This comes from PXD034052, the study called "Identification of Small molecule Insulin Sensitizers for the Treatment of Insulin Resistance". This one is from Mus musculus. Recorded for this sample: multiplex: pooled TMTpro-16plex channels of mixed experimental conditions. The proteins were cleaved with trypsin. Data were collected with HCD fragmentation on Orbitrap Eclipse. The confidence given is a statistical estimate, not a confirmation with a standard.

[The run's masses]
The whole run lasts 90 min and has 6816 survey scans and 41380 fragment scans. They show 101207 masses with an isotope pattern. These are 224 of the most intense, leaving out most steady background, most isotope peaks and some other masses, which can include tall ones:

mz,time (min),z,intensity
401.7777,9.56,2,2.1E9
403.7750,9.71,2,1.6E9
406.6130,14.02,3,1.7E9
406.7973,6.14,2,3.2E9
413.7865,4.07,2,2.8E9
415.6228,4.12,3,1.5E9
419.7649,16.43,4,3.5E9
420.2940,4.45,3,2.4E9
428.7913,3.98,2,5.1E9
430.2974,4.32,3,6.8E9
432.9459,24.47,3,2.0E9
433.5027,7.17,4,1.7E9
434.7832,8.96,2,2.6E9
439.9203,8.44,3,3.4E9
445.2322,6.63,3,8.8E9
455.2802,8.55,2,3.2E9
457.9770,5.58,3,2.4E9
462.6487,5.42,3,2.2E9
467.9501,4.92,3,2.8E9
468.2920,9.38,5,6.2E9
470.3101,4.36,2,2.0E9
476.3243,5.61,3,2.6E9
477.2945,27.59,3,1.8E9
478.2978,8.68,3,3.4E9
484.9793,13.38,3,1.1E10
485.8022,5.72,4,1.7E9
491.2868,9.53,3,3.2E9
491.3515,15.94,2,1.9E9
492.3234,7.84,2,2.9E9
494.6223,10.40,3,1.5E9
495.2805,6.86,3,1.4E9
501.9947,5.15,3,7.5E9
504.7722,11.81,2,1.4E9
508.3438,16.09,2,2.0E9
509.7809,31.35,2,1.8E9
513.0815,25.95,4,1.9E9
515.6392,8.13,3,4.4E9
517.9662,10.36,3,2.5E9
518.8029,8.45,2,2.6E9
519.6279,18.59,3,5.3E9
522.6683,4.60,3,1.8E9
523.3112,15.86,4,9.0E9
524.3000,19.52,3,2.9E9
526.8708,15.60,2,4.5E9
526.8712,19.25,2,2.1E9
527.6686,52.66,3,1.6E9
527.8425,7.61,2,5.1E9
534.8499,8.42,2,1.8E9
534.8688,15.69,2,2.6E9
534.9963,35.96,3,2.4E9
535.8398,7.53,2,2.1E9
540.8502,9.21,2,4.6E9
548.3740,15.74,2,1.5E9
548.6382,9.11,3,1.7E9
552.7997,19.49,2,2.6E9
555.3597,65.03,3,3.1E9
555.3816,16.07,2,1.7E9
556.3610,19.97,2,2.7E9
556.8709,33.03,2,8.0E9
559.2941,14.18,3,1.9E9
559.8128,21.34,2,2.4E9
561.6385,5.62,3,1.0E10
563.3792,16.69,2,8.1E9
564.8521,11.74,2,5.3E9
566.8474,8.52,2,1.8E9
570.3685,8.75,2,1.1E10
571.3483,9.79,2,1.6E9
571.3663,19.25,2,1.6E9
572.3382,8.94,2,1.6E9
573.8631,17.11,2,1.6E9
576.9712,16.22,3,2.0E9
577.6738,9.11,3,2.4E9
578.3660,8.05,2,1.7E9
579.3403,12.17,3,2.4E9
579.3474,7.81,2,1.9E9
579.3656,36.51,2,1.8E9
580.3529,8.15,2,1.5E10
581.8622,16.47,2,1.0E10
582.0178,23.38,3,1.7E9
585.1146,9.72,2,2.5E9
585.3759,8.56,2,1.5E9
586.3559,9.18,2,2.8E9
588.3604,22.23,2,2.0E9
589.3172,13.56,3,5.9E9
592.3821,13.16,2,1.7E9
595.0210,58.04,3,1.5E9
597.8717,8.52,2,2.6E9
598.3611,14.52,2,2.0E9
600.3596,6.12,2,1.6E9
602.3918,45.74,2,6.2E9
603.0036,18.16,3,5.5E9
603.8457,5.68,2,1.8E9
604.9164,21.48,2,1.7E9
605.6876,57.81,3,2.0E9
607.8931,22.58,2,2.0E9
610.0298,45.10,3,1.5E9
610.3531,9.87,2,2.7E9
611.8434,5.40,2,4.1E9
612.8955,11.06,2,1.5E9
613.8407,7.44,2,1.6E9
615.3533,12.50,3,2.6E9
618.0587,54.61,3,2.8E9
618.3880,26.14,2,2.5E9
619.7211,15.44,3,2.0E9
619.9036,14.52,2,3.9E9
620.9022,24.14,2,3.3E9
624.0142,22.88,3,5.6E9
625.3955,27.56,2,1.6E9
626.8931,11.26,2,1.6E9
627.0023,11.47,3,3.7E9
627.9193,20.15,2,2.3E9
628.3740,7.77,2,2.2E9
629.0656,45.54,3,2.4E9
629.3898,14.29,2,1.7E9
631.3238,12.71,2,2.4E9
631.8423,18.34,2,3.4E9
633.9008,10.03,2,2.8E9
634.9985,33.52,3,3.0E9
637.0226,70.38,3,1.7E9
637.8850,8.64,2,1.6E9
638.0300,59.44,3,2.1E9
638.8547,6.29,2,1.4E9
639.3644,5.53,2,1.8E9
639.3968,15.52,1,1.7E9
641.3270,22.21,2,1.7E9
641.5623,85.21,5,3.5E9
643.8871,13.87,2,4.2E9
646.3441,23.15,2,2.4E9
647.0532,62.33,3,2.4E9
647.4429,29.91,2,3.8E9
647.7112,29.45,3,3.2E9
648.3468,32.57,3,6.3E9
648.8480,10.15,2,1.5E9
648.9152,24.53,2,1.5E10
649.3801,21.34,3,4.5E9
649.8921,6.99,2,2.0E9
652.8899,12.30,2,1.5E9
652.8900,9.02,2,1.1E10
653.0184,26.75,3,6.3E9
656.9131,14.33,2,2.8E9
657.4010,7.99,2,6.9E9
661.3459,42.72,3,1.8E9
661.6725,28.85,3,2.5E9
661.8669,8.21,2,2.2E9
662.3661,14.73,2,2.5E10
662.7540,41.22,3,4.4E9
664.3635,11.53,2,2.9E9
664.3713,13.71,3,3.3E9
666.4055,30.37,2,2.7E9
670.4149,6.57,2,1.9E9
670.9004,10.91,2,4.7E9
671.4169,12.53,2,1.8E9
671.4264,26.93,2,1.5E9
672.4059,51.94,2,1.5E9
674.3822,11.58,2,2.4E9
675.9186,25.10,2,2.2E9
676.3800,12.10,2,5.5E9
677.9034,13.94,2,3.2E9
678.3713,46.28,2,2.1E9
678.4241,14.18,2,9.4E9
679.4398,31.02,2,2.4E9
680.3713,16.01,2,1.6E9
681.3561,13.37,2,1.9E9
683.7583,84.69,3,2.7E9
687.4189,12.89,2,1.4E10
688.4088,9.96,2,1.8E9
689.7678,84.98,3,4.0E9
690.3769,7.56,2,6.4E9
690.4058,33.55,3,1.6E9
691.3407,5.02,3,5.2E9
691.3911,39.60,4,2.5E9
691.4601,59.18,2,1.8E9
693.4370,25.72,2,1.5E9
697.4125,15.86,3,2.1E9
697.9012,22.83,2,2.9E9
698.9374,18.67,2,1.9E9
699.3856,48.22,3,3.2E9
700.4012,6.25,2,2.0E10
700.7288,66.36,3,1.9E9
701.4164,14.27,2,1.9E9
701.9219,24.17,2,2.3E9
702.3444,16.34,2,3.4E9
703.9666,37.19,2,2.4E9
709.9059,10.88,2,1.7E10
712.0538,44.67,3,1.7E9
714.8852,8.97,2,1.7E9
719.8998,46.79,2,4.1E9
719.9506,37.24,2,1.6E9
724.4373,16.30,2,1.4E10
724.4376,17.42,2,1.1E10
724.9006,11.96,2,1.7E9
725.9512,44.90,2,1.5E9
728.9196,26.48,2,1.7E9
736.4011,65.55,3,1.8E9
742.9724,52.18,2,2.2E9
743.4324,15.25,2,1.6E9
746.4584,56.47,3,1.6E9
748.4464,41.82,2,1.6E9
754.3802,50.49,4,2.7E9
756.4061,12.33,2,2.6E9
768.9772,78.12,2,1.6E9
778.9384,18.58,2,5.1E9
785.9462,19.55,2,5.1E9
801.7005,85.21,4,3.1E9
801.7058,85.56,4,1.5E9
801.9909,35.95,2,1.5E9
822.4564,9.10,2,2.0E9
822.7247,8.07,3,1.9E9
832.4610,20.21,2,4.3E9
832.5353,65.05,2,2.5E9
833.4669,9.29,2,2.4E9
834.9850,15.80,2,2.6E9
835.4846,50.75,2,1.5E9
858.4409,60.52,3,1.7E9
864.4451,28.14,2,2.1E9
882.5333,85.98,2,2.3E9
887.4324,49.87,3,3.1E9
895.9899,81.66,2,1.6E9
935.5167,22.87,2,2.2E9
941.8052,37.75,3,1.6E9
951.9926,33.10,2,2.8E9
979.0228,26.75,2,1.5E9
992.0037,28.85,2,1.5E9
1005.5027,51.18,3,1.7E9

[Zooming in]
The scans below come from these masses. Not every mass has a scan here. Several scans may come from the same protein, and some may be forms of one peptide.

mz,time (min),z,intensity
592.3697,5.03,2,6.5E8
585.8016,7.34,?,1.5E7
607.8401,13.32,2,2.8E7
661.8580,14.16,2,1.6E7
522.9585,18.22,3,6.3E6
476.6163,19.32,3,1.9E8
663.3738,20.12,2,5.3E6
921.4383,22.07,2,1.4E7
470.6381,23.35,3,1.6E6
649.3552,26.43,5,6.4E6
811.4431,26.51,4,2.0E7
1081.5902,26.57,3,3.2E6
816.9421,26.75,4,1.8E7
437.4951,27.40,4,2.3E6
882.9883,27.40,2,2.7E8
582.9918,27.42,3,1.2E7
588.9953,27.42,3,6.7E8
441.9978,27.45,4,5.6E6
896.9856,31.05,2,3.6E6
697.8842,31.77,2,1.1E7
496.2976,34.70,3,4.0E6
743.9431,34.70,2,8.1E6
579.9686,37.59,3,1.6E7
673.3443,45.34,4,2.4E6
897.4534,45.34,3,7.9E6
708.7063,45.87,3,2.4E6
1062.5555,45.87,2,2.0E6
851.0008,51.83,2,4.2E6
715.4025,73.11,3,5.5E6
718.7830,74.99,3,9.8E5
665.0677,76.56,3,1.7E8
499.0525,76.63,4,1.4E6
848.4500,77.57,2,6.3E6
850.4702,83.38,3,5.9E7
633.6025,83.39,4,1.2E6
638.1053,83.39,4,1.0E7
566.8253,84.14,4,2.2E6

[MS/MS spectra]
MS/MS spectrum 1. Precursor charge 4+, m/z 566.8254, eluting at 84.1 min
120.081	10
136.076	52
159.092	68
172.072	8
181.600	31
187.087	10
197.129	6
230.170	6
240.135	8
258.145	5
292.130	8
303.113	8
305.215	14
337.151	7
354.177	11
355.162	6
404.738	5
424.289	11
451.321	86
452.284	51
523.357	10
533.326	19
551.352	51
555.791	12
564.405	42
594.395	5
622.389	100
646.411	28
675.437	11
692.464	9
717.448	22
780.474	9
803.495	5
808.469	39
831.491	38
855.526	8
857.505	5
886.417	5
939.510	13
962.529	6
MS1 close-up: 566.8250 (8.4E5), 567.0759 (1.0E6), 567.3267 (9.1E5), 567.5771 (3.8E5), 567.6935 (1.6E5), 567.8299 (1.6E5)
Labelled peaks:
y1: 451.321
y2: 564.405
y3: 692.464
y4: 855.526
b1: 452.284
b2: 551.352
b3: 622.389
b4: 808.469
b5: 939.510
y3-NH3: 675.437
a1: 424.289
a2: 523.357
a3: 594.395
a4: 780.474
int(NG): 172.072
int(GLS-H2O): 240.135
int(GLS): 258.145
int(YQ): 292.130
int(MNG): 303.113
immonium F: 120.081
immonium Y: 136.076
immonium W: 159.092
whole tag: 305.215
Candidate peptides:
1. (tmtpro)-FVAWMNGLSVYQIK(tmtpro), confident
Source protein: Cytoplasmic dynein 1 heavy chain 1 (Dync1h1, Q9JHU4)

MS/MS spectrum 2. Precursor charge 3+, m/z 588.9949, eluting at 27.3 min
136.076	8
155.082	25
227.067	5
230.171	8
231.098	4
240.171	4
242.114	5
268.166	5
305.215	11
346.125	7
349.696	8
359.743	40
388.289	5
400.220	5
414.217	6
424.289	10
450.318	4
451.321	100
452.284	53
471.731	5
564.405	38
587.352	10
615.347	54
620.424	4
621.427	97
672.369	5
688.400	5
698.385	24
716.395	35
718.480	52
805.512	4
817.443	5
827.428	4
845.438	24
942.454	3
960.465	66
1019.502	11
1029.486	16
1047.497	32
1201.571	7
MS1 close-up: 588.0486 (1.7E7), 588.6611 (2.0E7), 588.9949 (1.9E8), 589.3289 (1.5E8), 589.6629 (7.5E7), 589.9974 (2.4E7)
Labelled peaks:
y1: 451.321
y2: 564.405
y3: 621.427
y4: 718.480
y4 2+: 359.743
y5: 805.512
b1: 452.284
b2: 615.347
b3: 716.395
b4: 845.438
b5: 960.465
b6: 1047.497
b8: 1201.571
b3-H2O: 698.385
b4-H2O: 827.428
b5-H2O: 942.454
b6-H2O: 1029.486
a1: 424.289
a2: 587.352
a3: 688.400
a4: 817.443
a6: 1019.502
int(PG): 155.082
int(TE): 231.098
int(SPG): 242.114
int(PGL): 268.166
int(TED): 346.125
immonium Y: 136.076
whole tag: 305.215
Candidate peptides:
1. (tmtpro)-FYTEDSPGLK(tmtpro), confident
Source protein: Protein transport protein Sec61 subunit beta (Sec61b, Q9CQS8)

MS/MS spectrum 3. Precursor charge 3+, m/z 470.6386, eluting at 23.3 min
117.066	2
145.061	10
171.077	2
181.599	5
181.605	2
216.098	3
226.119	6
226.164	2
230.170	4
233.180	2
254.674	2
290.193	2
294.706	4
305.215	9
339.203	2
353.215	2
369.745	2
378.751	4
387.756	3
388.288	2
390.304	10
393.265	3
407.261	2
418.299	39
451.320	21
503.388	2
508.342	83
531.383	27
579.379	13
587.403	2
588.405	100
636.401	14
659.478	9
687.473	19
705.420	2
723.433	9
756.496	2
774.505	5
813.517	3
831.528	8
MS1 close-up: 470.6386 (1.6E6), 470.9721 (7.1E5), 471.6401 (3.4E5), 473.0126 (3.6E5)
Labelled peaks:
y1: 451.320
y1 2+: 226.164
y2: 508.342
y2 2+: 254.674
y3: 579.379
y3 2+: 290.193
y4: 636.401
y5: 723.433
b1: 418.299
b2: 531.383
b3: 588.405
b4: 687.473
b5: 774.505
b6: 831.528
y5-H2O: 705.420
y5-H2O 2+: 353.215
b5-H2O: 756.496
b6-H2O: 813.517
a1: 390.304
a2: 503.388
a4: 659.478
int(SG-CO): 117.066
int(SG): 145.061
int(SGA): 216.098
whole tag: 305.215
Candidate peptides:
1. (tmtpro)-LIGVSGAGK(tmtpro), confident
Source protein: Cytoplasmic dynein 1 heavy chain 1 (Dync1h1, Q9JHU4)

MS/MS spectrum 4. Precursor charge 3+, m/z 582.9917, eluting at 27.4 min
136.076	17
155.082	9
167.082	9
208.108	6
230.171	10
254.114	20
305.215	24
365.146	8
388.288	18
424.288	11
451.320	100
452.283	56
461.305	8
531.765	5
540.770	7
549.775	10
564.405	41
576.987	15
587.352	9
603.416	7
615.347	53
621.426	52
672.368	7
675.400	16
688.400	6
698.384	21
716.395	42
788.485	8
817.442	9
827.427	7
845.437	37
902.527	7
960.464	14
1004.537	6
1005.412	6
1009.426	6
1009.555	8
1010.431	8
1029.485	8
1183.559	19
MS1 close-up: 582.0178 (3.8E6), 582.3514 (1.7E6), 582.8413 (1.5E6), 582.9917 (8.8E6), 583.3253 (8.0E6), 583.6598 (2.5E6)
Relative to scan 2, this peptide measures about 18.01 Da lighter. Recurring here: that scan's b1, b2, b3, b4, b5, y1, y2 and y3. Shifted by that mass: that scan's b6 to 1029.485, b8 to 1183.559.
Labelled peaks:
y1: 451.320
y2: 564.405
y3: 621.426
y6: 902.527
b1: 452.283
b2: 615.347
b3: 716.395
b4: 845.437
b5: 960.464
b6: 1029.485
b8: 1183.559
y3-H2O: 603.416
b3-H2O: 698.384
b4-H2O: 827.427
a1: 424.288
a2: 587.352
a3: 688.400
a4: 817.442
parent-H2O 3+: 576.987
int(PG): 155.082
int(S(-h2o)P): 167.082
immonium Y: 136.076
whole tag: 305.215
Candidate peptides:
1. (tmtpro)-FYTEDS(-h2o)PGLK(tmtpro), probable
Source protein: Protein transport protein Sec61 subunit beta (Sec61b, Q9CQS8)

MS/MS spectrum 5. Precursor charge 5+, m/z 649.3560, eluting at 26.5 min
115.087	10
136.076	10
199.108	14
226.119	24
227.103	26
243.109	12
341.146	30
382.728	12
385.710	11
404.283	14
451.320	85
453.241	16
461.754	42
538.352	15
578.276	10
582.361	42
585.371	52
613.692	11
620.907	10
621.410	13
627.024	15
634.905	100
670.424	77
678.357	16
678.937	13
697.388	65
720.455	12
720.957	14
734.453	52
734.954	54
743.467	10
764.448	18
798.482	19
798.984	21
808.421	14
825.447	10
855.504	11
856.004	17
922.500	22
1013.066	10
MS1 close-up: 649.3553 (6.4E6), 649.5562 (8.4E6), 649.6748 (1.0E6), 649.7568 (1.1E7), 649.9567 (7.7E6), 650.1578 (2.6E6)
Labelled peaks:
y1: 451.320
y2: 582.361
y3: 697.388
y4: 825.447
y5: 922.500
y5 2+: 461.754
b1: 404.283
b8 2+: 585.371
b9 2+: 634.905
b10 2+: 670.424
b11 2+: 734.453
b12 2+: 798.482
b13 2+: 855.504
y4-NH3: 808.421
y5-NH3 2+: 453.241
int(PE-CO): 199.108
int(PQ): 226.119
int(PE): 227.103
int(QN): 243.109
int(PQD): 341.146
b11 2+ 13C: 734.954
b12 2+ 13C: 798.984
b13 2+ 13C: 856.004
Candidate peptides:
1. (tmtpro)-VLRPQVTAVAQQNQGEAPEPQDMK(tmtpro), confident
Source protein: Cytoplasmic dynein 1 heavy chain 1 (Dync1h1, Q9JHU4)

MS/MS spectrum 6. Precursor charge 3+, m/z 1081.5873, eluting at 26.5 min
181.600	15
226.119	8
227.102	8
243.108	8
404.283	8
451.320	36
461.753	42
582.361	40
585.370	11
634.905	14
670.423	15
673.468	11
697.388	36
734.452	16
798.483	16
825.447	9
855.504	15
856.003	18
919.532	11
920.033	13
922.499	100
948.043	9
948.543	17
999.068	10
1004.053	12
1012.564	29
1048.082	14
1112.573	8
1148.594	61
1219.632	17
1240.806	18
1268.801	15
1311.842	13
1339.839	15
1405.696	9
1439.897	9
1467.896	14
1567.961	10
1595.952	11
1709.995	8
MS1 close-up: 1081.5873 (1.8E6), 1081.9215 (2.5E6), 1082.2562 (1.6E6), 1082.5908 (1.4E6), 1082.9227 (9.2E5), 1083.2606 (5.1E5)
The same neutral mass as scan 5, at another charge and at about the same time. Recurring here: scan 5's b12 2+, b13 2+, y1, y2, y3, y4, y5 and y5 2+.
Labelled peaks:
y1: 451.320
y2: 582.361
y3: 697.388
y4: 825.447
y5: 922.499
y5 2+: 461.753
y7: 1148.594
y8: 1219.632
y10: 1405.696
b1: 404.283
b3: 673.468
b8 2+: 585.370
b9: 1268.801
b9 2+: 634.905
b10: 1339.839
b10 2+: 670.423
b11: 1467.896
b11 2+: 734.452
b12: 1595.952
b12 2+: 798.483
b13: 1709.995
b13 2+: 855.504
b14 2+: 919.532
b15 2+: 948.043
b16 2+: 1012.564
b17 2+: 1048.082
b16-NH3 2+: 1004.053
a9: 1240.806
a10: 1311.842
a11: 1439.897
a12: 1567.961
int(PQ): 226.119
int(PE): 227.102
int(QN): 243.108
b13 2+ 13C: 856.003
b14 2+ 13C: 920.033
b15 2+ 13C: 948.543
Candidate peptides:
1. (tmtpro)-VLRPQVTAVAQQNQGEAPEPQDMK(tmtpro), confident
Source protein: Cytoplasmic dynein 1 heavy chain 1 (Dync1h1, Q9JHU4)

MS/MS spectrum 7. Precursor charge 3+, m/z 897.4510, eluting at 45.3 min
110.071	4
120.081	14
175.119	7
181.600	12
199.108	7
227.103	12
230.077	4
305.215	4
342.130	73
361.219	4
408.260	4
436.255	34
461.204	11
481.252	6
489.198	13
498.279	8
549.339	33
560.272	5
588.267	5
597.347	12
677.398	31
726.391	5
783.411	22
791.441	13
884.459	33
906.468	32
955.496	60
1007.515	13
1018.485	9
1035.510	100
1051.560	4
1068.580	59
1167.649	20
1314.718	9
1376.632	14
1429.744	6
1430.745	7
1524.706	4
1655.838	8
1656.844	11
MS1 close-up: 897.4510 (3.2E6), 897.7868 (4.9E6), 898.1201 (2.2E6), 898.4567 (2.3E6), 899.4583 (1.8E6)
Labelled peaks:
y1: 175.119
y3: 361.219
y4: 498.279
y5: 597.347
y6: 726.391
y7: 783.411
y8: 884.459
y9: 955.496
y10: 1068.580
y11: 1167.649
y12: 1314.718
y13: 1429.744
y15: 1655.838
b1: 436.255
b2: 549.339
b3: 677.398
b4: 791.441
b5: 906.468
b6: 1035.510
b9: 1376.632
y4-NH3: 481.252
y10-NH3: 1051.560
b6-NH3: 1018.485
a1: 408.260
a6: 1007.515
int(EP-CO): 199.108
int(EP): 227.103
int(ND): 230.077
int(DEP): 342.130
int(PEDF): 489.198
int(PEDFV): 588.267
immonium H: 110.071
immonium F: 120.081
whole tag: 305.215
y13 13C: 1430.745
y15 13C: 1656.844
Candidate peptides:
1. (tmtpro)-MLQNDEPEDFVIATGEVHSVR, confident
Source protein: GDP-mannose 4,6 dehydratase (Gmds, Q8K0C9)

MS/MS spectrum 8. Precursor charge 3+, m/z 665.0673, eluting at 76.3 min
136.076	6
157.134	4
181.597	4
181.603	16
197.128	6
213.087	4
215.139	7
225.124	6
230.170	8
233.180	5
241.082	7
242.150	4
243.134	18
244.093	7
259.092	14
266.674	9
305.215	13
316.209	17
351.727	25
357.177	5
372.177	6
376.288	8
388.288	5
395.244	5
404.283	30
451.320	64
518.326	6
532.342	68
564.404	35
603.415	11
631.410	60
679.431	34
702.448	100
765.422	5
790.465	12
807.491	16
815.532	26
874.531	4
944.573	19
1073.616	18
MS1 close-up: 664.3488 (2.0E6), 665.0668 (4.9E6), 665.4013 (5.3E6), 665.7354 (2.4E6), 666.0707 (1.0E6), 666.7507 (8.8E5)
Labelled peaks:
y1: 451.320
y2: 564.404
y3: 679.431
y4: 807.491
b1: 404.283
b2: 532.342
b3: 631.410
b4: 702.448
b5: 815.532
b6: 944.573
b7: 1073.616
y4-NH3: 790.465
y4-H2O 2+: 395.244
a1: 376.288
a3: 603.415
int(LE-CO): 215.139
int(LE-H2O): 225.124
int(EE-H2O): 241.082
int(LQ): 242.150
int(LE): 243.134
int(QD): 244.093
int(EE): 259.092
int(LQD): 357.177
int(LEE): 372.177
whole tag: 305.215
Candidate peptides:
1. (tmtpro)-VQVALEELQDLK(tmtpro), confident
Source protein: Cytoplasmic dynein 1 heavy chain 1 (Dync1h1, Q9JHU4)

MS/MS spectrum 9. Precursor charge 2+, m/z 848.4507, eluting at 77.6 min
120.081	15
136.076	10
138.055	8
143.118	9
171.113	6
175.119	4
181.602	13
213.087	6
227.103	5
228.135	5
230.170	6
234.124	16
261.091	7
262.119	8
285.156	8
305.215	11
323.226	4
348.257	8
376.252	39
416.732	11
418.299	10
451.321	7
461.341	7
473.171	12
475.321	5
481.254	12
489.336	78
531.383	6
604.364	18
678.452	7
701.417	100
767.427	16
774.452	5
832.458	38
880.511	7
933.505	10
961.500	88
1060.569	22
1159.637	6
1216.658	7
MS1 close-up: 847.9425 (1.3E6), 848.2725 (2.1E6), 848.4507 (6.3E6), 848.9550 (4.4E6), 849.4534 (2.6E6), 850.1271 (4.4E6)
Labelled peaks:
b1: 376.252
b2: 489.336
b4: 701.417
b5: 832.458
b6: 961.500
b7: 1060.569
b8: 1159.637
b9: 1216.658
a1: 348.257
a2: 461.341
a6: 933.505
int(GL-CO): 143.118
int(GL): 171.113
int(PD): 213.087
int(LN): 228.135
int(NF-CO): 234.124
int(ME): 261.091
int(NF): 262.119
int(GLN): 285.156
int(PDME): 473.171
immonium F: 120.081
whole tag: 305.215
Candidate peptides:
1. (tmtpro)-ALPDMEVVGLNFS, confident
Source protein: Cytoplasmic dynein 1 heavy chain 1 (Dync1h1, Q9JHU4)

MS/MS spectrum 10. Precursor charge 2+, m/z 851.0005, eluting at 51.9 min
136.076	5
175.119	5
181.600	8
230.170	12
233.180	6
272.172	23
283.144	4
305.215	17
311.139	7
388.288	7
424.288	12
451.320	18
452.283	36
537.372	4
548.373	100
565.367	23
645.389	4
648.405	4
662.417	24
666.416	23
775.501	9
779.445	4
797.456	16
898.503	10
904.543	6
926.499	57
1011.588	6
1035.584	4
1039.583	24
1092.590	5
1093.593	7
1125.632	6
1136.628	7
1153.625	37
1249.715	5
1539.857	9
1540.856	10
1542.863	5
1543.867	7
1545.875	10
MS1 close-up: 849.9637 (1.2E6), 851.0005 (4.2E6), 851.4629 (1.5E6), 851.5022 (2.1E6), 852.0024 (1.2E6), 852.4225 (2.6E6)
Labelled peaks:
y1: 451.320
y2: 548.373
y3: 662.417
y4: 775.501
y5: 904.543
y6: 1035.584
y7: 1136.628
y8: 1249.715
b1: 452.283
b2: 565.367
b3: 666.416
b4: 797.456
b5: 926.499
b6: 1039.583
b7: 1153.625
y3-NH3: 645.389
b3-H2O: 648.405
b4-H2O: 779.445
a1: 424.288
a2: 537.372
a5: 898.503
a6: 1011.588
a7: 1125.632
whole tag: 305.215
Candidate peptides:
1. (tmtpro)-FLTMEINPK(tmtpro), confident
Source protein: Cytoplasmic dynein 1 heavy chain 1 (Dync1h1, Q9JHU4)

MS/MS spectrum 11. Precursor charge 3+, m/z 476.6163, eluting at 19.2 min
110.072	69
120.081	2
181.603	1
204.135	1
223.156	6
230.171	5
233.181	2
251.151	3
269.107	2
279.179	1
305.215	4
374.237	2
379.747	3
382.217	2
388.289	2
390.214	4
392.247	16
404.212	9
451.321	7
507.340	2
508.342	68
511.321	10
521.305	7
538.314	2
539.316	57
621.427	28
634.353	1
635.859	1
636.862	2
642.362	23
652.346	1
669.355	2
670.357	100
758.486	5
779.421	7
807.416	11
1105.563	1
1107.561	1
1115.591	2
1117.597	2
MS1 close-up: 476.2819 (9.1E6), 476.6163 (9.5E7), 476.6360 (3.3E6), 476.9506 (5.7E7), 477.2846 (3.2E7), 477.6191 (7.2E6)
Labelled peaks:
y1: 451.321
y2: 508.342
y3: 621.427
y4: 758.486
y4 2+: 379.747
b1: 392.247
b2: 539.316
b3: 670.357
b4: 807.416
b4 2+: 404.212
b2-H2O: 521.305
b3-H2O: 652.346
a2: 511.321
a3: 642.362
a4: 779.421
int(HI-CO): 223.156
int(HI): 251.151
int(MH): 269.107
immonium H: 110.072
immonium F: 120.081
whole tag: 305.215
Candidate peptides:
1. (tmtpro)-SFMHIGK(tmtpro), confident
Source protein: GDP-mannose 4,6 dehydratase (Gmds, Q8K0C9)

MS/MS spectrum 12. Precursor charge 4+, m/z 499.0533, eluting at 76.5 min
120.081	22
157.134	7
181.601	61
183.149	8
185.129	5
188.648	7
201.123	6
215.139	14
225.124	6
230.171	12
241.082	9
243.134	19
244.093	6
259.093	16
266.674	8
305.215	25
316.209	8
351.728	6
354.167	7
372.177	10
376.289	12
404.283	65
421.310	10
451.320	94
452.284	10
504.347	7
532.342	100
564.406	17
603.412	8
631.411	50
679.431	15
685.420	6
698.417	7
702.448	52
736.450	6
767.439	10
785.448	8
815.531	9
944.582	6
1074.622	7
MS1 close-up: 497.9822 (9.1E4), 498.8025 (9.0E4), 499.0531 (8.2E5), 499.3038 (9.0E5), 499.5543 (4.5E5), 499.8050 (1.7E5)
Same neutral mass as scan 8, in a different charge state and at about the same time. Shared peaks include scan 8's b2, b3, b4, b5, b6, y1, y2 and y3.
Labelled peaks:
y1: 451.320
y2: 564.406
y3: 679.431
b1: 404.283
b2: 532.342
b3: 631.411
b4: 702.448
b5: 815.531
b6: 944.582
b4-NH3: 685.420
a1: 376.289
a2: 504.347
a3: 603.412
int(AL-CO): 157.134
int(AL): 185.129
int(LE-CO): 215.139
int(LE-H2O): 225.124
int(EE-H2O): 241.082
int(LE): 243.134
int(QD): 244.093
int(EE): 259.093
int(LEE-H2O): 354.167
int(LEE): 372.177
whole tag: 305.215
Candidate peptides:
1. (tmtpro)-VQVALEELQDLK(tmtpro), confident
Source protein: Cytoplasmic dynein 1 heavy chain 1 (Dync1h1, Q9JHU4)

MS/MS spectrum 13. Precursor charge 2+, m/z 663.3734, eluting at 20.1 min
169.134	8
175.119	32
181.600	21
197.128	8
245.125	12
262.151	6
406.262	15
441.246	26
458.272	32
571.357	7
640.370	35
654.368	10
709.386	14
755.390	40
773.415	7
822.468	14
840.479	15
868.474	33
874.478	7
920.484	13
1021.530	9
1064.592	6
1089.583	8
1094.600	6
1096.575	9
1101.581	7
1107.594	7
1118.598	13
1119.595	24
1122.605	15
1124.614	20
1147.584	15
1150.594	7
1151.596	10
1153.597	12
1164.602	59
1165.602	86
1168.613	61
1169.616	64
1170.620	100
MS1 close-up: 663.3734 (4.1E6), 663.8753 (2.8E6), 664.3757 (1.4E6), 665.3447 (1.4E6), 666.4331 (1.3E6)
Labelled peaks:
y1: 175.119
y2: 262.151
y4: 458.272
y5: 571.357
y7: 773.415
y8: 920.484
b1: 406.262
b4: 755.390
b5: 868.474
b7: 1064.592
y2-NH3: 245.125
y4-NH3: 441.246
a5: 840.479
parent-H2O 2+: 654.368
Candidate peptides:
1. (tmtpro)-TFSS(fo)IPVSR, likely
2. (tmtpro)-TFS(fo)SIPVSR, unlikely
Source protein: Cytoplasmic dynein 1 heavy chain 1 (Dync1h1, Q9JHU4)

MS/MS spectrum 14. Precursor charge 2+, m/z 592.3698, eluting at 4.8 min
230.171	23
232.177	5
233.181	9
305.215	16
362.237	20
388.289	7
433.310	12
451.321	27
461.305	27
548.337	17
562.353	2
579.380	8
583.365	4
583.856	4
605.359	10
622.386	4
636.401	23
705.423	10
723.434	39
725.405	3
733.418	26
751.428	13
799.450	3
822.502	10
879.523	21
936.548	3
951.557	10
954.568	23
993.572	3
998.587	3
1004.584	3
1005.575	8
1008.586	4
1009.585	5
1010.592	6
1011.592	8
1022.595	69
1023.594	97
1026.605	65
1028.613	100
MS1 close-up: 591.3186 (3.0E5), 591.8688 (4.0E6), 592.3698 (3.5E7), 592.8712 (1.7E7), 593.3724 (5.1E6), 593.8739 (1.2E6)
Relative to scan 3, this peptide measures about 226.17 Da lighter. Shared peaks include scan 3's y1, y3, y4 and y5. Shifted by that mass: scan 3's b3 to 362.237 (b1 here), b4 to 461.305 (b2 here), b5 to 548.337 (b3 here), b6 to 605.359 (b4 here).
Labelled peaks:
y1: 451.321
y3: 579.380
y4: 636.401
y5: 723.434
y6: 822.502
b1: 362.237
b2: 461.305
b3: 548.337
b4: 605.359
b6: 733.418
y3-NH3: 562.353
y5-H2O: 705.423
a2: 433.310
parent-H2O 2+: 583.365
parent-NH3 2+: 583.856
whole tag: 305.215
Candidate peptides:
1. (tmtpro)-GVSGAGK(tmtpro), confident
Source protein: Cytoplasmic dynein 1 heavy chain 1 (Dync1h1, Q9JHU4)

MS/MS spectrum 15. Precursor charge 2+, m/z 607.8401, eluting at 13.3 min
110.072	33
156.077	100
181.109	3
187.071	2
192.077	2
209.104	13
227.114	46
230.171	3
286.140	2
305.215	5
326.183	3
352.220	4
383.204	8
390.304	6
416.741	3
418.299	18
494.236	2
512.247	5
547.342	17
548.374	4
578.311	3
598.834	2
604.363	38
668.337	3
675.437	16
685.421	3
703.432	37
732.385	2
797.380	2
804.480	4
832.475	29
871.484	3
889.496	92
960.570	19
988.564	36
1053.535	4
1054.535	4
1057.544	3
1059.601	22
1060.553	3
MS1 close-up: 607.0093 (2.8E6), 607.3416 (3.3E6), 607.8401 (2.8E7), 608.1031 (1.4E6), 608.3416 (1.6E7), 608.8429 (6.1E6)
Labelled peaks:
y1: 156.077
y2: 227.114
y3: 326.183
y4: 383.204
y5: 512.247
y7: 668.337
y8: 797.380
b1: 418.299
b2: 547.342
b3: 604.363
b4: 703.432
b5: 832.475
b6: 889.496
b7: 988.564
b8: 1059.601
y2-H2O: 209.104
y5-H2O: 494.236
b4-H2O: 685.421
b6-H2O: 871.484
a1: 390.304
a4: 675.437
a5: 804.480
a7: 960.570
parent-H2O 2+: 598.834
int(EG): 187.071
int(EGV): 286.140
immonium H: 110.072
whole tag: 305.215
Candidate peptides:
1. (tmtpro)-LEGVEGVAH, confident
Source protein: Cytoplasmic dynein 1 heavy chain 1 (Dync1h1, Q9JHU4)

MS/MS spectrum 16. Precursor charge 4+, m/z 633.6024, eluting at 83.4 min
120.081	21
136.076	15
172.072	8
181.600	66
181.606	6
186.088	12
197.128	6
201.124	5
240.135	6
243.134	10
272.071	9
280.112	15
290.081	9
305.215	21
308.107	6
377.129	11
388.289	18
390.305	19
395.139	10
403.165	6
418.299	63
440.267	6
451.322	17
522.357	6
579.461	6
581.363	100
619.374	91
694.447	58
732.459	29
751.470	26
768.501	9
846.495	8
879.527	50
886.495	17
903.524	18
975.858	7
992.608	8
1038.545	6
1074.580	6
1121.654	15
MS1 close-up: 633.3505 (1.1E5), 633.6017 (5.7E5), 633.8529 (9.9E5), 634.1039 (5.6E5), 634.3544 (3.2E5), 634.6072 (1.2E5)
Labelled peaks:
y1: 451.322
y2: 522.357
y3: 619.374
y4: 732.459
y5: 846.495
y6: 903.524
b1: 418.299
b2: 581.363
b3: 694.447
b4: 751.470
b5: 879.527
b6: 992.608
b7: 1121.654
y6-NH3: 886.495
a1: 390.305
int(GN): 172.072
int(GQ): 186.088
int(SL): 201.124
int(LE): 243.134
int(EC(cam)-H2O): 272.071
int(C(cam)F-CO): 280.112
int(EC(cam)): 290.081
int(C(cam)F): 308.107
int(C(cam)FS-H2O): 377.129
int(C(cam)FS): 395.139
int(LEC(cam)): 403.165
immonium F: 120.081
immonium Y: 136.076
whole tag: 305.215
Candidate peptides:
1. (tmtpro)-IYLGQLEC(cam)FSLGNLD(-h2o)AK(tmtpro), probable
Source protein: GDP-mannose 4,6 dehydratase (Gmds, Q8K0C9)

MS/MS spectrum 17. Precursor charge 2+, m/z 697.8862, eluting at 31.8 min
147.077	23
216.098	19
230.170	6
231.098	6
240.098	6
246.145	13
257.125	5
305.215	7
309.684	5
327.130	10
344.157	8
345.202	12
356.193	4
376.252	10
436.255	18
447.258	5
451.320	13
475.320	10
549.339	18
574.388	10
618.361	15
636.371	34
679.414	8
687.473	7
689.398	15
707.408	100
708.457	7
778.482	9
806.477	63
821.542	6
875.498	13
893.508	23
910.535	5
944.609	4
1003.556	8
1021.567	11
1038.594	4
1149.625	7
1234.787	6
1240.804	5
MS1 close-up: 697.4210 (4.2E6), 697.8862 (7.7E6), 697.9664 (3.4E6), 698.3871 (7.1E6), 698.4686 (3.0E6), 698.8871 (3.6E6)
Labelled peaks:
y1: 147.077
y2: 246.145
b1: 436.255
b2: 549.339
b3: 636.371
b4: 707.408
b5: 806.477
b6: 893.508
b7: 1021.567
b8: 1149.625
y3-H2O: 356.193
b3-H2O: 618.361
b4-H2O: 689.398
b6-H2O: 875.498
b7-H2O: 1003.556
a4: 679.414
a5: 778.482
int(SQ): 216.098
int(QQ): 257.125
int(SQQ): 344.157
whole tag: 305.215
Candidate peptides:
1. (tmtpro)-MLSAVSQQVQ, confident
Source protein: Cytoplasmic dynein 1 heavy chain 1 (Dync1h1, Q9JHU4)

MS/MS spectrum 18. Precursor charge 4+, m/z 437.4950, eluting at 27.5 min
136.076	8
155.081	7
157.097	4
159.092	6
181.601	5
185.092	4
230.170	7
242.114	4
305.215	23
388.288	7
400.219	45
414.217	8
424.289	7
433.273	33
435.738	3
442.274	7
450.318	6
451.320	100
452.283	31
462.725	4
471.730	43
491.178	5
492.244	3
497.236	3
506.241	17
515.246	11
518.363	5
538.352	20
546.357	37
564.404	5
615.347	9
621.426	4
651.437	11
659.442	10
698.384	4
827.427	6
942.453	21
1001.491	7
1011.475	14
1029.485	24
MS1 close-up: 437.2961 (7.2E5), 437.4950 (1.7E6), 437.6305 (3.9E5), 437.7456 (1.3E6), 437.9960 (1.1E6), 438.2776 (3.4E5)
The same neutral mass as scan 4, at another charge and at about the same time. A modification may sit on another residue here, which would move the fragments between the two sites. Shared peaks include that scan's b1, b2, b6, y1, y2 and y3.
Labelled peaks:
y1: 451.320
y2: 564.404
y3: 621.426
b1: 452.283
b2: 615.347
b3: 698.384
b4: 827.427
b5: 942.453
b6: 1029.485
b6-H2O: 1011.475
a1: 424.289
a6: 1001.491
int(PG): 155.081
int(SP-CO): 157.097
int(SP): 185.092
int(SPG): 242.114
int(YT(-h2o)ED): 491.178
immonium Y: 136.076
whole tag: 305.215
Candidate peptides:
1. (tmtpro)-FYT(-h2o)EDSPGLK(tmtpro), likely
2. (tmtpro)-FYTE(-h2o)DSPGLK(tmtpro), unlikely
Source protein: Protein transport protein Sec61 subunit beta (Sec61b, Q9CQS8)

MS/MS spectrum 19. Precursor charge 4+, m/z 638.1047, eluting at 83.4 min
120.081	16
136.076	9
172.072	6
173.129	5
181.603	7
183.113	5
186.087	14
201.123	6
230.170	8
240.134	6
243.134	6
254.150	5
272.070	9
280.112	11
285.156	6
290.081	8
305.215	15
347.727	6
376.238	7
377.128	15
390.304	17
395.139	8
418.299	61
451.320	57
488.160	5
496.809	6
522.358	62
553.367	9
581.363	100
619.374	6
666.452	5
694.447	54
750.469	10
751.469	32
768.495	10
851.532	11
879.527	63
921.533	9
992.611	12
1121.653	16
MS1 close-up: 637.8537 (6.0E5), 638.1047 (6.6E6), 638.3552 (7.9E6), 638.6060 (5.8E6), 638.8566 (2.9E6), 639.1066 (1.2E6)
Compared with scan 16, this peptide measures about 18.01 Da heavier. Recurring here: scan 16's b2, b3, b4, b5, b6, b7, y1 and y2. Moved by the same mass: that scan's y4 to 750.469, y6 to 921.533.
Labelled peaks:
y1: 451.320
y2: 522.358
y4: 750.469
y6: 921.533
b1: 418.299
b2: 581.363
b3: 694.447
b4: 751.469
b5: 879.527
b6: 992.611
b7: 1121.653
y3-H2O: 619.374
a1: 390.304
a2: 553.367
a3: 666.452
a5: 851.532
int(GN): 172.072
int(SL-CO): 173.129
int(SL-H2O): 183.113
int(GQ): 186.087
int(SL): 201.123
int(LE): 243.134
int(EC(cam)-H2O): 272.070
int(LGN): 285.156
int(EC(cam)): 290.081
int(C(cam)FS-H2O): 377.128
int(C(cam)FS): 395.139
immonium F: 120.081
immonium Y: 136.076
whole tag: 305.215
Candidate peptides:
1. (tmtpro)-IYLGQLEC(cam)FSLGNLDAK(tmtpro), confident
Source protein: GDP-mannose 4,6 dehydratase (Gmds, Q8K0C9)

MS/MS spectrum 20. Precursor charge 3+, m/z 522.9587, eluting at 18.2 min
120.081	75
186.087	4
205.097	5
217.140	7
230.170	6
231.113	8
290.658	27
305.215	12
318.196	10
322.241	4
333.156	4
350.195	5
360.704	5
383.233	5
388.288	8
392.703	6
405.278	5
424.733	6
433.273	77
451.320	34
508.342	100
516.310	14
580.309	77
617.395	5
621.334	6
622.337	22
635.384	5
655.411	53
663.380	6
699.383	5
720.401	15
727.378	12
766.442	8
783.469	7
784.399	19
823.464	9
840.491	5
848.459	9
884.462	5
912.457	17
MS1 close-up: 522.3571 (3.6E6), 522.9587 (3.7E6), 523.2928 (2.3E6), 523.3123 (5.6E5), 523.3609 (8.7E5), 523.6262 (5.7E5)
Labelled peaks:
y1: 451.320
y2: 508.342
y3: 655.411
y4: 783.469
y5: 840.491
b1: 433.273
b2: 580.309
b3: 727.378
b4: 784.399
b5: 912.457
y4-NH3: 766.442
y5-NH3: 823.464
b2-CH4SO: 516.310
b3-CH4SO: 663.380
b4-CH4SO: 720.401
b5-CH4SO: 848.459
a1: 405.278
a3: 699.383
a5: 884.462
int(GQ): 186.087
int(FG): 205.097
int(FGQ): 333.156
immonium F: 120.081
whole tag: 305.215
Candidate peptides:
1. (tmtpro)-QM(ox)FGQFGK(tmtpro), confident
Source protein: RNA binding protein fox-1 homolog 1 (Rbfox1, Q9JJ43) (or a close relative)

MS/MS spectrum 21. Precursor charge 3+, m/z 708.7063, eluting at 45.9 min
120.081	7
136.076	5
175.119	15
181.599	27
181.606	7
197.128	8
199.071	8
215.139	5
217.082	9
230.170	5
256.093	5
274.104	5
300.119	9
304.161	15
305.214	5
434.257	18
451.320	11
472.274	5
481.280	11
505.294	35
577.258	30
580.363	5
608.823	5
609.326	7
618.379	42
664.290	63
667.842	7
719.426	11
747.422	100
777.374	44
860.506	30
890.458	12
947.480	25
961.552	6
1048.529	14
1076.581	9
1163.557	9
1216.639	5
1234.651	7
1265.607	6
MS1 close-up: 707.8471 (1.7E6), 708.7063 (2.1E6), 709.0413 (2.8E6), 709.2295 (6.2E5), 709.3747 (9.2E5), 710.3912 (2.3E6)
Labelled peaks:
y1: 175.119
y2: 304.161
y5: 577.258
y6: 664.290
y7: 777.374
y8: 890.458
y9: 947.480
y10: 1048.529
y11: 1163.557
b1: 434.257
b2: 505.294
b3: 618.379
b4: 747.422
b5: 860.506
b6: 961.552
b7: 1076.581
b9: 1234.651
b9-H2O: 1216.639
a4: 719.426
int(LT-H2O): 197.128
int(TD-H2O): 199.071
int(LT): 215.139
int(TD): 217.082
int(DTG-H2O): 256.093
int(DTG): 274.104
whole tag: 305.214
Candidate peptides:
1. (tmtpro)-EALELTDTGLLSGSEER, confident
Source protein: Cytoplasmic dynein 1 heavy chain 1 (Dync1h1, Q9JHU4)

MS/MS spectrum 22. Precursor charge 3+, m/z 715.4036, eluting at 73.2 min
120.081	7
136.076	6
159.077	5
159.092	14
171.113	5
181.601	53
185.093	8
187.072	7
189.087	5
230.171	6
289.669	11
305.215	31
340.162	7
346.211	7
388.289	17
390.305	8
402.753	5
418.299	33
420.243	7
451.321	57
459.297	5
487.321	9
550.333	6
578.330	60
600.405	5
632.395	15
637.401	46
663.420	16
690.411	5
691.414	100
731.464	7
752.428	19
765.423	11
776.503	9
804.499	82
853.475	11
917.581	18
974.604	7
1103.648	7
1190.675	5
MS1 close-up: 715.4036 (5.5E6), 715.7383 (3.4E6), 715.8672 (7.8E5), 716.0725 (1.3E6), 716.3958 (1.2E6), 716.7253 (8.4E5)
Labelled peaks:
y1: 451.321
y2: 637.401
y3: 752.428
y4: 853.475
b1: 418.299
b2: 578.330
b3: 691.414
b4: 804.499
b5: 917.581
b6: 974.604
b7: 1103.648
b8: 1190.675
a1: 390.305
a2: 550.333
a3: 663.420
a4: 776.503
int(GE-CO): 159.077
int(LG): 171.113
int(GE): 187.072
int(ST): 189.087
immonium W: 159.092
whole tag: 305.215
Candidate peptides:
1. (tmtpro)-IC(cam)LLLGESTTDWK(tmtpro), confident
Source protein: Cytoplasmic dynein 1 heavy chain 1 (Dync1h1, Q9JHU4)

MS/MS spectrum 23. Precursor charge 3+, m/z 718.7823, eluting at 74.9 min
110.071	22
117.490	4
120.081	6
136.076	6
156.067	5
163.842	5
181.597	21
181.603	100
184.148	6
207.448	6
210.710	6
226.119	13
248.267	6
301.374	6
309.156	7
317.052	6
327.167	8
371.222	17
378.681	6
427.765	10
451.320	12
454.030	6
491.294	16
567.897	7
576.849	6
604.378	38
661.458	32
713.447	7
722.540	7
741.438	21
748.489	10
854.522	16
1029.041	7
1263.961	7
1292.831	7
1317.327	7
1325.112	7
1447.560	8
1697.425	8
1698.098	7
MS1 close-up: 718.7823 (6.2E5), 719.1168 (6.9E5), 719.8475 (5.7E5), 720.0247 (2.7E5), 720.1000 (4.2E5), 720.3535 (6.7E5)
Labelled peaks:
y1: 451.320
y3: 661.458
y4: 748.489
b1: 491.294
b2: 604.378
b3: 741.438
b3 2+: 371.222
b4: 854.522
b4 2+: 427.765
a3: 713.447
int(PQT-H2O): 309.156
int(PQT): 327.167
immonium H: 110.071
Candidate peptides:
1. (tmtpro)-WLHLIPQTLSPLK(tmtpro), confident
Source protein: Cytoplasmic dynein 1 heavy chain 1 (Dync1h1, Q9JHU4)

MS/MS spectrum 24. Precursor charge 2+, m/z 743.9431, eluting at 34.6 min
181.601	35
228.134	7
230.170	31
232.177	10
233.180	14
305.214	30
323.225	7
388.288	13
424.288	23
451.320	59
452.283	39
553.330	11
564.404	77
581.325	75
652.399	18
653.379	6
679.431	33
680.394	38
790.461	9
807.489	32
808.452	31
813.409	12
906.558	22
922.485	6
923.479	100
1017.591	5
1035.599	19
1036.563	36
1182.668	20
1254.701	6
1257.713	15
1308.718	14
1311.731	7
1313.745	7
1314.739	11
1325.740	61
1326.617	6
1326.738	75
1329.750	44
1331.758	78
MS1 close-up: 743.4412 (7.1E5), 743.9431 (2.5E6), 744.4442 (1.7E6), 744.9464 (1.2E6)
Labelled peaks:
y1: 451.320
y2: 564.404
y3: 679.431
y4: 807.489
y5: 906.558
y6: 1035.599
b1: 452.283
b2: 581.325
b3: 680.394
b4: 808.452
b5: 923.479
b6: 1036.563
y4-NH3: 790.461
y6-H2O: 1017.591
a1: 424.288
a2: 553.330
a3: 652.399
int(VQ): 228.134
whole tag: 305.214
Candidate peptides:
1. (tmtpro)-FEVQDLK(tmtpro), confident
Source protein: Cytoplasmic dynein 1 heavy chain 1 (Dync1h1, Q9JHU4)

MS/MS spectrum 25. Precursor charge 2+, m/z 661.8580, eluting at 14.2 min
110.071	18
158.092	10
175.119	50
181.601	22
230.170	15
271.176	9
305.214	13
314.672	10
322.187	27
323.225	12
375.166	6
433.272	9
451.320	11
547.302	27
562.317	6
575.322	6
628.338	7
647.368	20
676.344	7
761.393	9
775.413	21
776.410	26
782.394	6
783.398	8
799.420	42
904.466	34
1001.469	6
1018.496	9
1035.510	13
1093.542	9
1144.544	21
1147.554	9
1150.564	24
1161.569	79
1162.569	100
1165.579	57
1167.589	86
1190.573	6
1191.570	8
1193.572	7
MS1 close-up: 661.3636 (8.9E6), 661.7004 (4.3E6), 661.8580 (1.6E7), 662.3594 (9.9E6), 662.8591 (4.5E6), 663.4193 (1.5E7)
Labelled peaks:
y1: 175.119
y4: 547.302
y5: 676.344
y6: 775.413
b3: 647.368
b4: 776.410
b5: 904.466
b6: 1035.510
y1-NH3: 158.092
y2-NH3: 271.176
whole tag: 305.214
Candidate peptides:
1. (tmtpro)-NEVEQMIR, confident
Source protein: Cytoplasmic dynein 1 heavy chain 1 (Dync1h1, Q9JHU4)

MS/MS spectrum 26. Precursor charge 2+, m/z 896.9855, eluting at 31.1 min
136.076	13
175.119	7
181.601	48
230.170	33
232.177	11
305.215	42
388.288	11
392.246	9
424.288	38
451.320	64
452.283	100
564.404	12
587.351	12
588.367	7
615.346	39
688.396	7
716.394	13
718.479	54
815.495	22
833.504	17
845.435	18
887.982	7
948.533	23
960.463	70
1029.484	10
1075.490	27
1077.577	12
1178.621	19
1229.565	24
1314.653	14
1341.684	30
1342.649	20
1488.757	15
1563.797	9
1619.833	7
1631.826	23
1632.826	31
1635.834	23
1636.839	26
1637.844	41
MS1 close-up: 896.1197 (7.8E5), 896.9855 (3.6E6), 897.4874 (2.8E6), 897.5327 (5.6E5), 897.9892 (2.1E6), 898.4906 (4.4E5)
Against scan 2, the neutral mass is about 27.99 Da heavier. Shared peaks include scan 2's b1, b2, b3, b4, b5, y1, y2 and y4. Shifted by that mass: scan 2's b6 to 1075.490, b8 to 1229.565, y5 to 833.504.
Labelled peaks:
y1: 451.320
y2: 564.404
y4: 718.479
y5: 833.504
y6: 948.533
y7: 1077.577
y8: 1178.621
y9: 1341.684
b1: 452.283
b2: 615.346
b3: 716.394
b4: 845.435
b5: 960.463
b6: 1075.490
b8: 1229.565
b9: 1342.649
y5-H2O: 815.495
a1: 424.288
a2: 587.351
a3: 688.396
a9: 1314.653
parent-H2O 2+: 887.982
immonium Y: 136.076
whole tag: 305.215
Candidate peptides:
1. (tmtpro)-FYTEDS(fo)PGLK(tmtpro), probable
Source protein: Protein transport protein Sec61 subunit beta (Sec61b, Q9CQS8)

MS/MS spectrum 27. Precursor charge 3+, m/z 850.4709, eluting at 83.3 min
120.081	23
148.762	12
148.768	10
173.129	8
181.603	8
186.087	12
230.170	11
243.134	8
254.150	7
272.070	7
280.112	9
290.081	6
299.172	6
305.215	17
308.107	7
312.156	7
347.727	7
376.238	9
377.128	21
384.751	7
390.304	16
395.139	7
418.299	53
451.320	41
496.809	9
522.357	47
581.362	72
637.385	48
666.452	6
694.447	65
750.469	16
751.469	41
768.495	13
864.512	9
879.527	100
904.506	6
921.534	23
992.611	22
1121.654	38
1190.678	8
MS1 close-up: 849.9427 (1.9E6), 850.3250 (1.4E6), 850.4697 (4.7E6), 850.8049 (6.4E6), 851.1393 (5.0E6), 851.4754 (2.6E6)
Same neutral mass as scan 19, in a different charge state and at about the same time. The peaks in common include that scan's b4, b5, b6, b7, y1, y2, y4 and y6.
Labelled peaks:
y1: 451.320
y2: 522.357
y3: 637.385
y4: 750.469
y5: 864.512
y6: 921.534
b1: 418.299
b2: 581.362
b3: 694.447
b4: 751.469
b5: 879.527
b6: 992.611
b7: 1121.654
y6-NH3: 904.506
a1: 390.304
a3: 666.452
int(GQ): 186.087
int(LE): 243.134
int(EC(cam)-H2O): 272.070
int(C(cam)F-CO): 280.112
int(EC(cam)): 290.081
int(LGQ): 299.172
int(C(cam)F): 308.107
int(C(cam)FS-H2O): 377.128
int(C(cam)FS): 395.139
immonium F: 120.081
whole tag: 305.215
Candidate peptides:
1. (tmtpro)-IYLGQLEC(cam)FSLGNLDAK(tmtpro), confident
Source protein: GDP-mannose 4,6 dehydratase (Gmds, Q8K0C9)

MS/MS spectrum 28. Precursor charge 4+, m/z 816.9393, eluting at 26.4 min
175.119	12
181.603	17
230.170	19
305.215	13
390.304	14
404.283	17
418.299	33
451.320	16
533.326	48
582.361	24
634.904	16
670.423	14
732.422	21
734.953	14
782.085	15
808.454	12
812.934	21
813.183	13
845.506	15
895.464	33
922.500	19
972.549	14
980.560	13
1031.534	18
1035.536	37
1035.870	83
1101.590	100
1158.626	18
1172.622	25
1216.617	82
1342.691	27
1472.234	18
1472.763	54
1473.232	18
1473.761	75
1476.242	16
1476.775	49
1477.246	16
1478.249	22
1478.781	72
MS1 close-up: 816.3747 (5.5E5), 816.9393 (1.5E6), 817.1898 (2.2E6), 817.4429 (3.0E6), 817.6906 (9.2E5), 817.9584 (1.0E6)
Labelled peaks:
y1: 451.320
y2: 582.361
y5: 922.500
b1: 404.283
b9 2+: 634.904
b10 2+: 670.423
whole tag: 305.215
Candidate peptides:
1. (tmtpro)-VLRPQVTAVAQQNQGEAPEPQDMK(tmtpro) with a sodium ion in place of a proton (+21.982 Da); the site is not settled, possible
Source protein: Cytoplasmic dynein 1 heavy chain 1 (Dync1h1, Q9JHU4), if the peptide is right

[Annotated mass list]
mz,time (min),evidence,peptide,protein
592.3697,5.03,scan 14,(tmtpro)-GVSGAGK(tmtpro),Dync1h1
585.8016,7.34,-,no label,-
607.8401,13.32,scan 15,(tmtpro)-LEGVEGVAH,Dync1h1
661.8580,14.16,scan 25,(tmtpro)-NEVEQMIR,Dync1h1
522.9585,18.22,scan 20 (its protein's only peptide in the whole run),(tmtpro)-QM(ox)FGQFGK(tmtpro),Rbfox1 (or a close relative) (rests on one peptide)
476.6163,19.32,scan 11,(tmtpro)-SFMHIGK(tmtpro),Gmds
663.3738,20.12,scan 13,(tmtpro)-TFSS(fo)IPVSR (site uncertain),Dync1h1
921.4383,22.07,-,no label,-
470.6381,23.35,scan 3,(tmtpro)-LIGVSGAGK(tmtpro),Dync1h1
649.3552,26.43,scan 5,(tmtpro)-VLRPQVTAVAQQNQGEAPEPQDMK(tmtpro),Dync1h1
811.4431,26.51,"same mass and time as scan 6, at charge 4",(tmtpro)-VLRPQVTAVAQQNQGEAPEPQDMK(tmtpro),Dync1h1
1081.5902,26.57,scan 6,(tmtpro)-VLRPQVTAVAQQNQGEAPEPQDMK(tmtpro),Dync1h1
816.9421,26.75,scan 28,"(tmtpro)-VLRPQVTAVAQQNQGEAPEPQDMK(tmtpro) plus a sodium ion in place of a proton (+21.982 Da), site not determined (only a guess)","Dync1h1, if the peptide is right"
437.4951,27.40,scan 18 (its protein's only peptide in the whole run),(tmtpro)-FYT(-h2o)EDSPGLK(tmtpro) (site uncertain),Sec61b (rests on one peptide)
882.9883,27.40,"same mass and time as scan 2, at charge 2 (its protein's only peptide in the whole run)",(tmtpro)-FYTEDSPGLK(tmtpro),Sec61b (rests on one peptide)
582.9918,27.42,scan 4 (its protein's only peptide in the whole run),(tmtpro)-FYTEDS(-h2o)PGLK(tmtpro),Sec61b (rests on one peptide)
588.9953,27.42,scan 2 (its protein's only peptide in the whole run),(tmtpro)-FYTEDSPGLK(tmtpro),Sec61b (rests on one peptide)
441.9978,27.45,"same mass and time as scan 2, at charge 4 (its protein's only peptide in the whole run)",(tmtpro)-FYTEDSPGLK(tmtpro),Sec61b (rests on one peptide)
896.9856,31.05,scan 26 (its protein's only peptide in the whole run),(tmtpro)-FYTEDS(fo)PGLK(tmtpro),Sec61b (rests on one peptide)
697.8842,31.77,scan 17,(tmtpro)-MLSAVSQQVQ,Dync1h1
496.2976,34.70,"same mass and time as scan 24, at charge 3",(tmtpro)-FEVQDLK(tmtpro),Dync1h1
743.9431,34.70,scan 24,(tmtpro)-FEVQDLK(tmtpro),Dync1h1
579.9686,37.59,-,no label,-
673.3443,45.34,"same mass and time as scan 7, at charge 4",(tmtpro)-MLQNDEPEDFVIATGEVHSVR,Gmds
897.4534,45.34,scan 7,(tmtpro)-MLQNDEPEDFVIATGEVHSVR,Gmds
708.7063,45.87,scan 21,(tmtpro)-EALELTDTGLLSGSEER,Dync1h1
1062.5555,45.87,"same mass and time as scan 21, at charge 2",(tmtpro)-EALELTDTGLLSGSEER,Dync1h1
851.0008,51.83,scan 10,(tmtpro)-FLTMEINPK(tmtpro),Dync1h1
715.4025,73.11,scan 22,(tmtpro)-IC(cam)LLLGESTTDWK(tmtpro),Dync1h1
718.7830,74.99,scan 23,(tmtpro)-WLHLIPQTLSPLK(tmtpro),Dync1h1
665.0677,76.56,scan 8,(tmtpro)-VQVALEELQDLK(tmtpro),Dync1h1
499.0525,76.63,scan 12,(tmtpro)-VQVALEELQDLK(tmtpro),Dync1h1
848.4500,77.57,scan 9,(tmtpro)-ALPDMEVVGLNFS,Dync1h1
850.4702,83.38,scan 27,(tmtpro)-IYLGQLEC(cam)FSLGNLDAK(tmtpro),Gmds
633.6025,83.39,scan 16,(tmtpro)-IYLGQLEC(cam)FSLGNLD(-h2o)AK(tmtpro),Gmds
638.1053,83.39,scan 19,(tmtpro)-IYLGQLEC(cam)FSLGNLDAK(tmtpro),Gmds
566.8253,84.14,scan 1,(tmtpro)-FVAWMNGLSVYQIK(tmtpro),Dync1h1

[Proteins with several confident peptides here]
- Scans 1, 3, 5, 6, 8, 9, 10, 12, 13, 14, 15, 17, 21, 22, 23, 24 and 25: 15 peptides of Cytoplasmic dynein 1 heavy chain 1 (Dync1h1, Q9JHU4). These scans cover residues 481-504, 1300-1328, 1965-1974, 2242-2250, 2341-2347, 2609-2621, 2933-2941, 2947-2960, 3322-3334, 3429-3436, 4123-4131, 4158-4166 and 4385-4397 of its 4644 residues. Scan 28 may belong here too.
- Scans 7, 11, 16, 19 and 27: 3 peptides of GDP-mannose 4,6 dehydratase (Gmds, Q8K0C9). These scans cover residues 230-246, 262-282 and 288-294 of its 372 residues.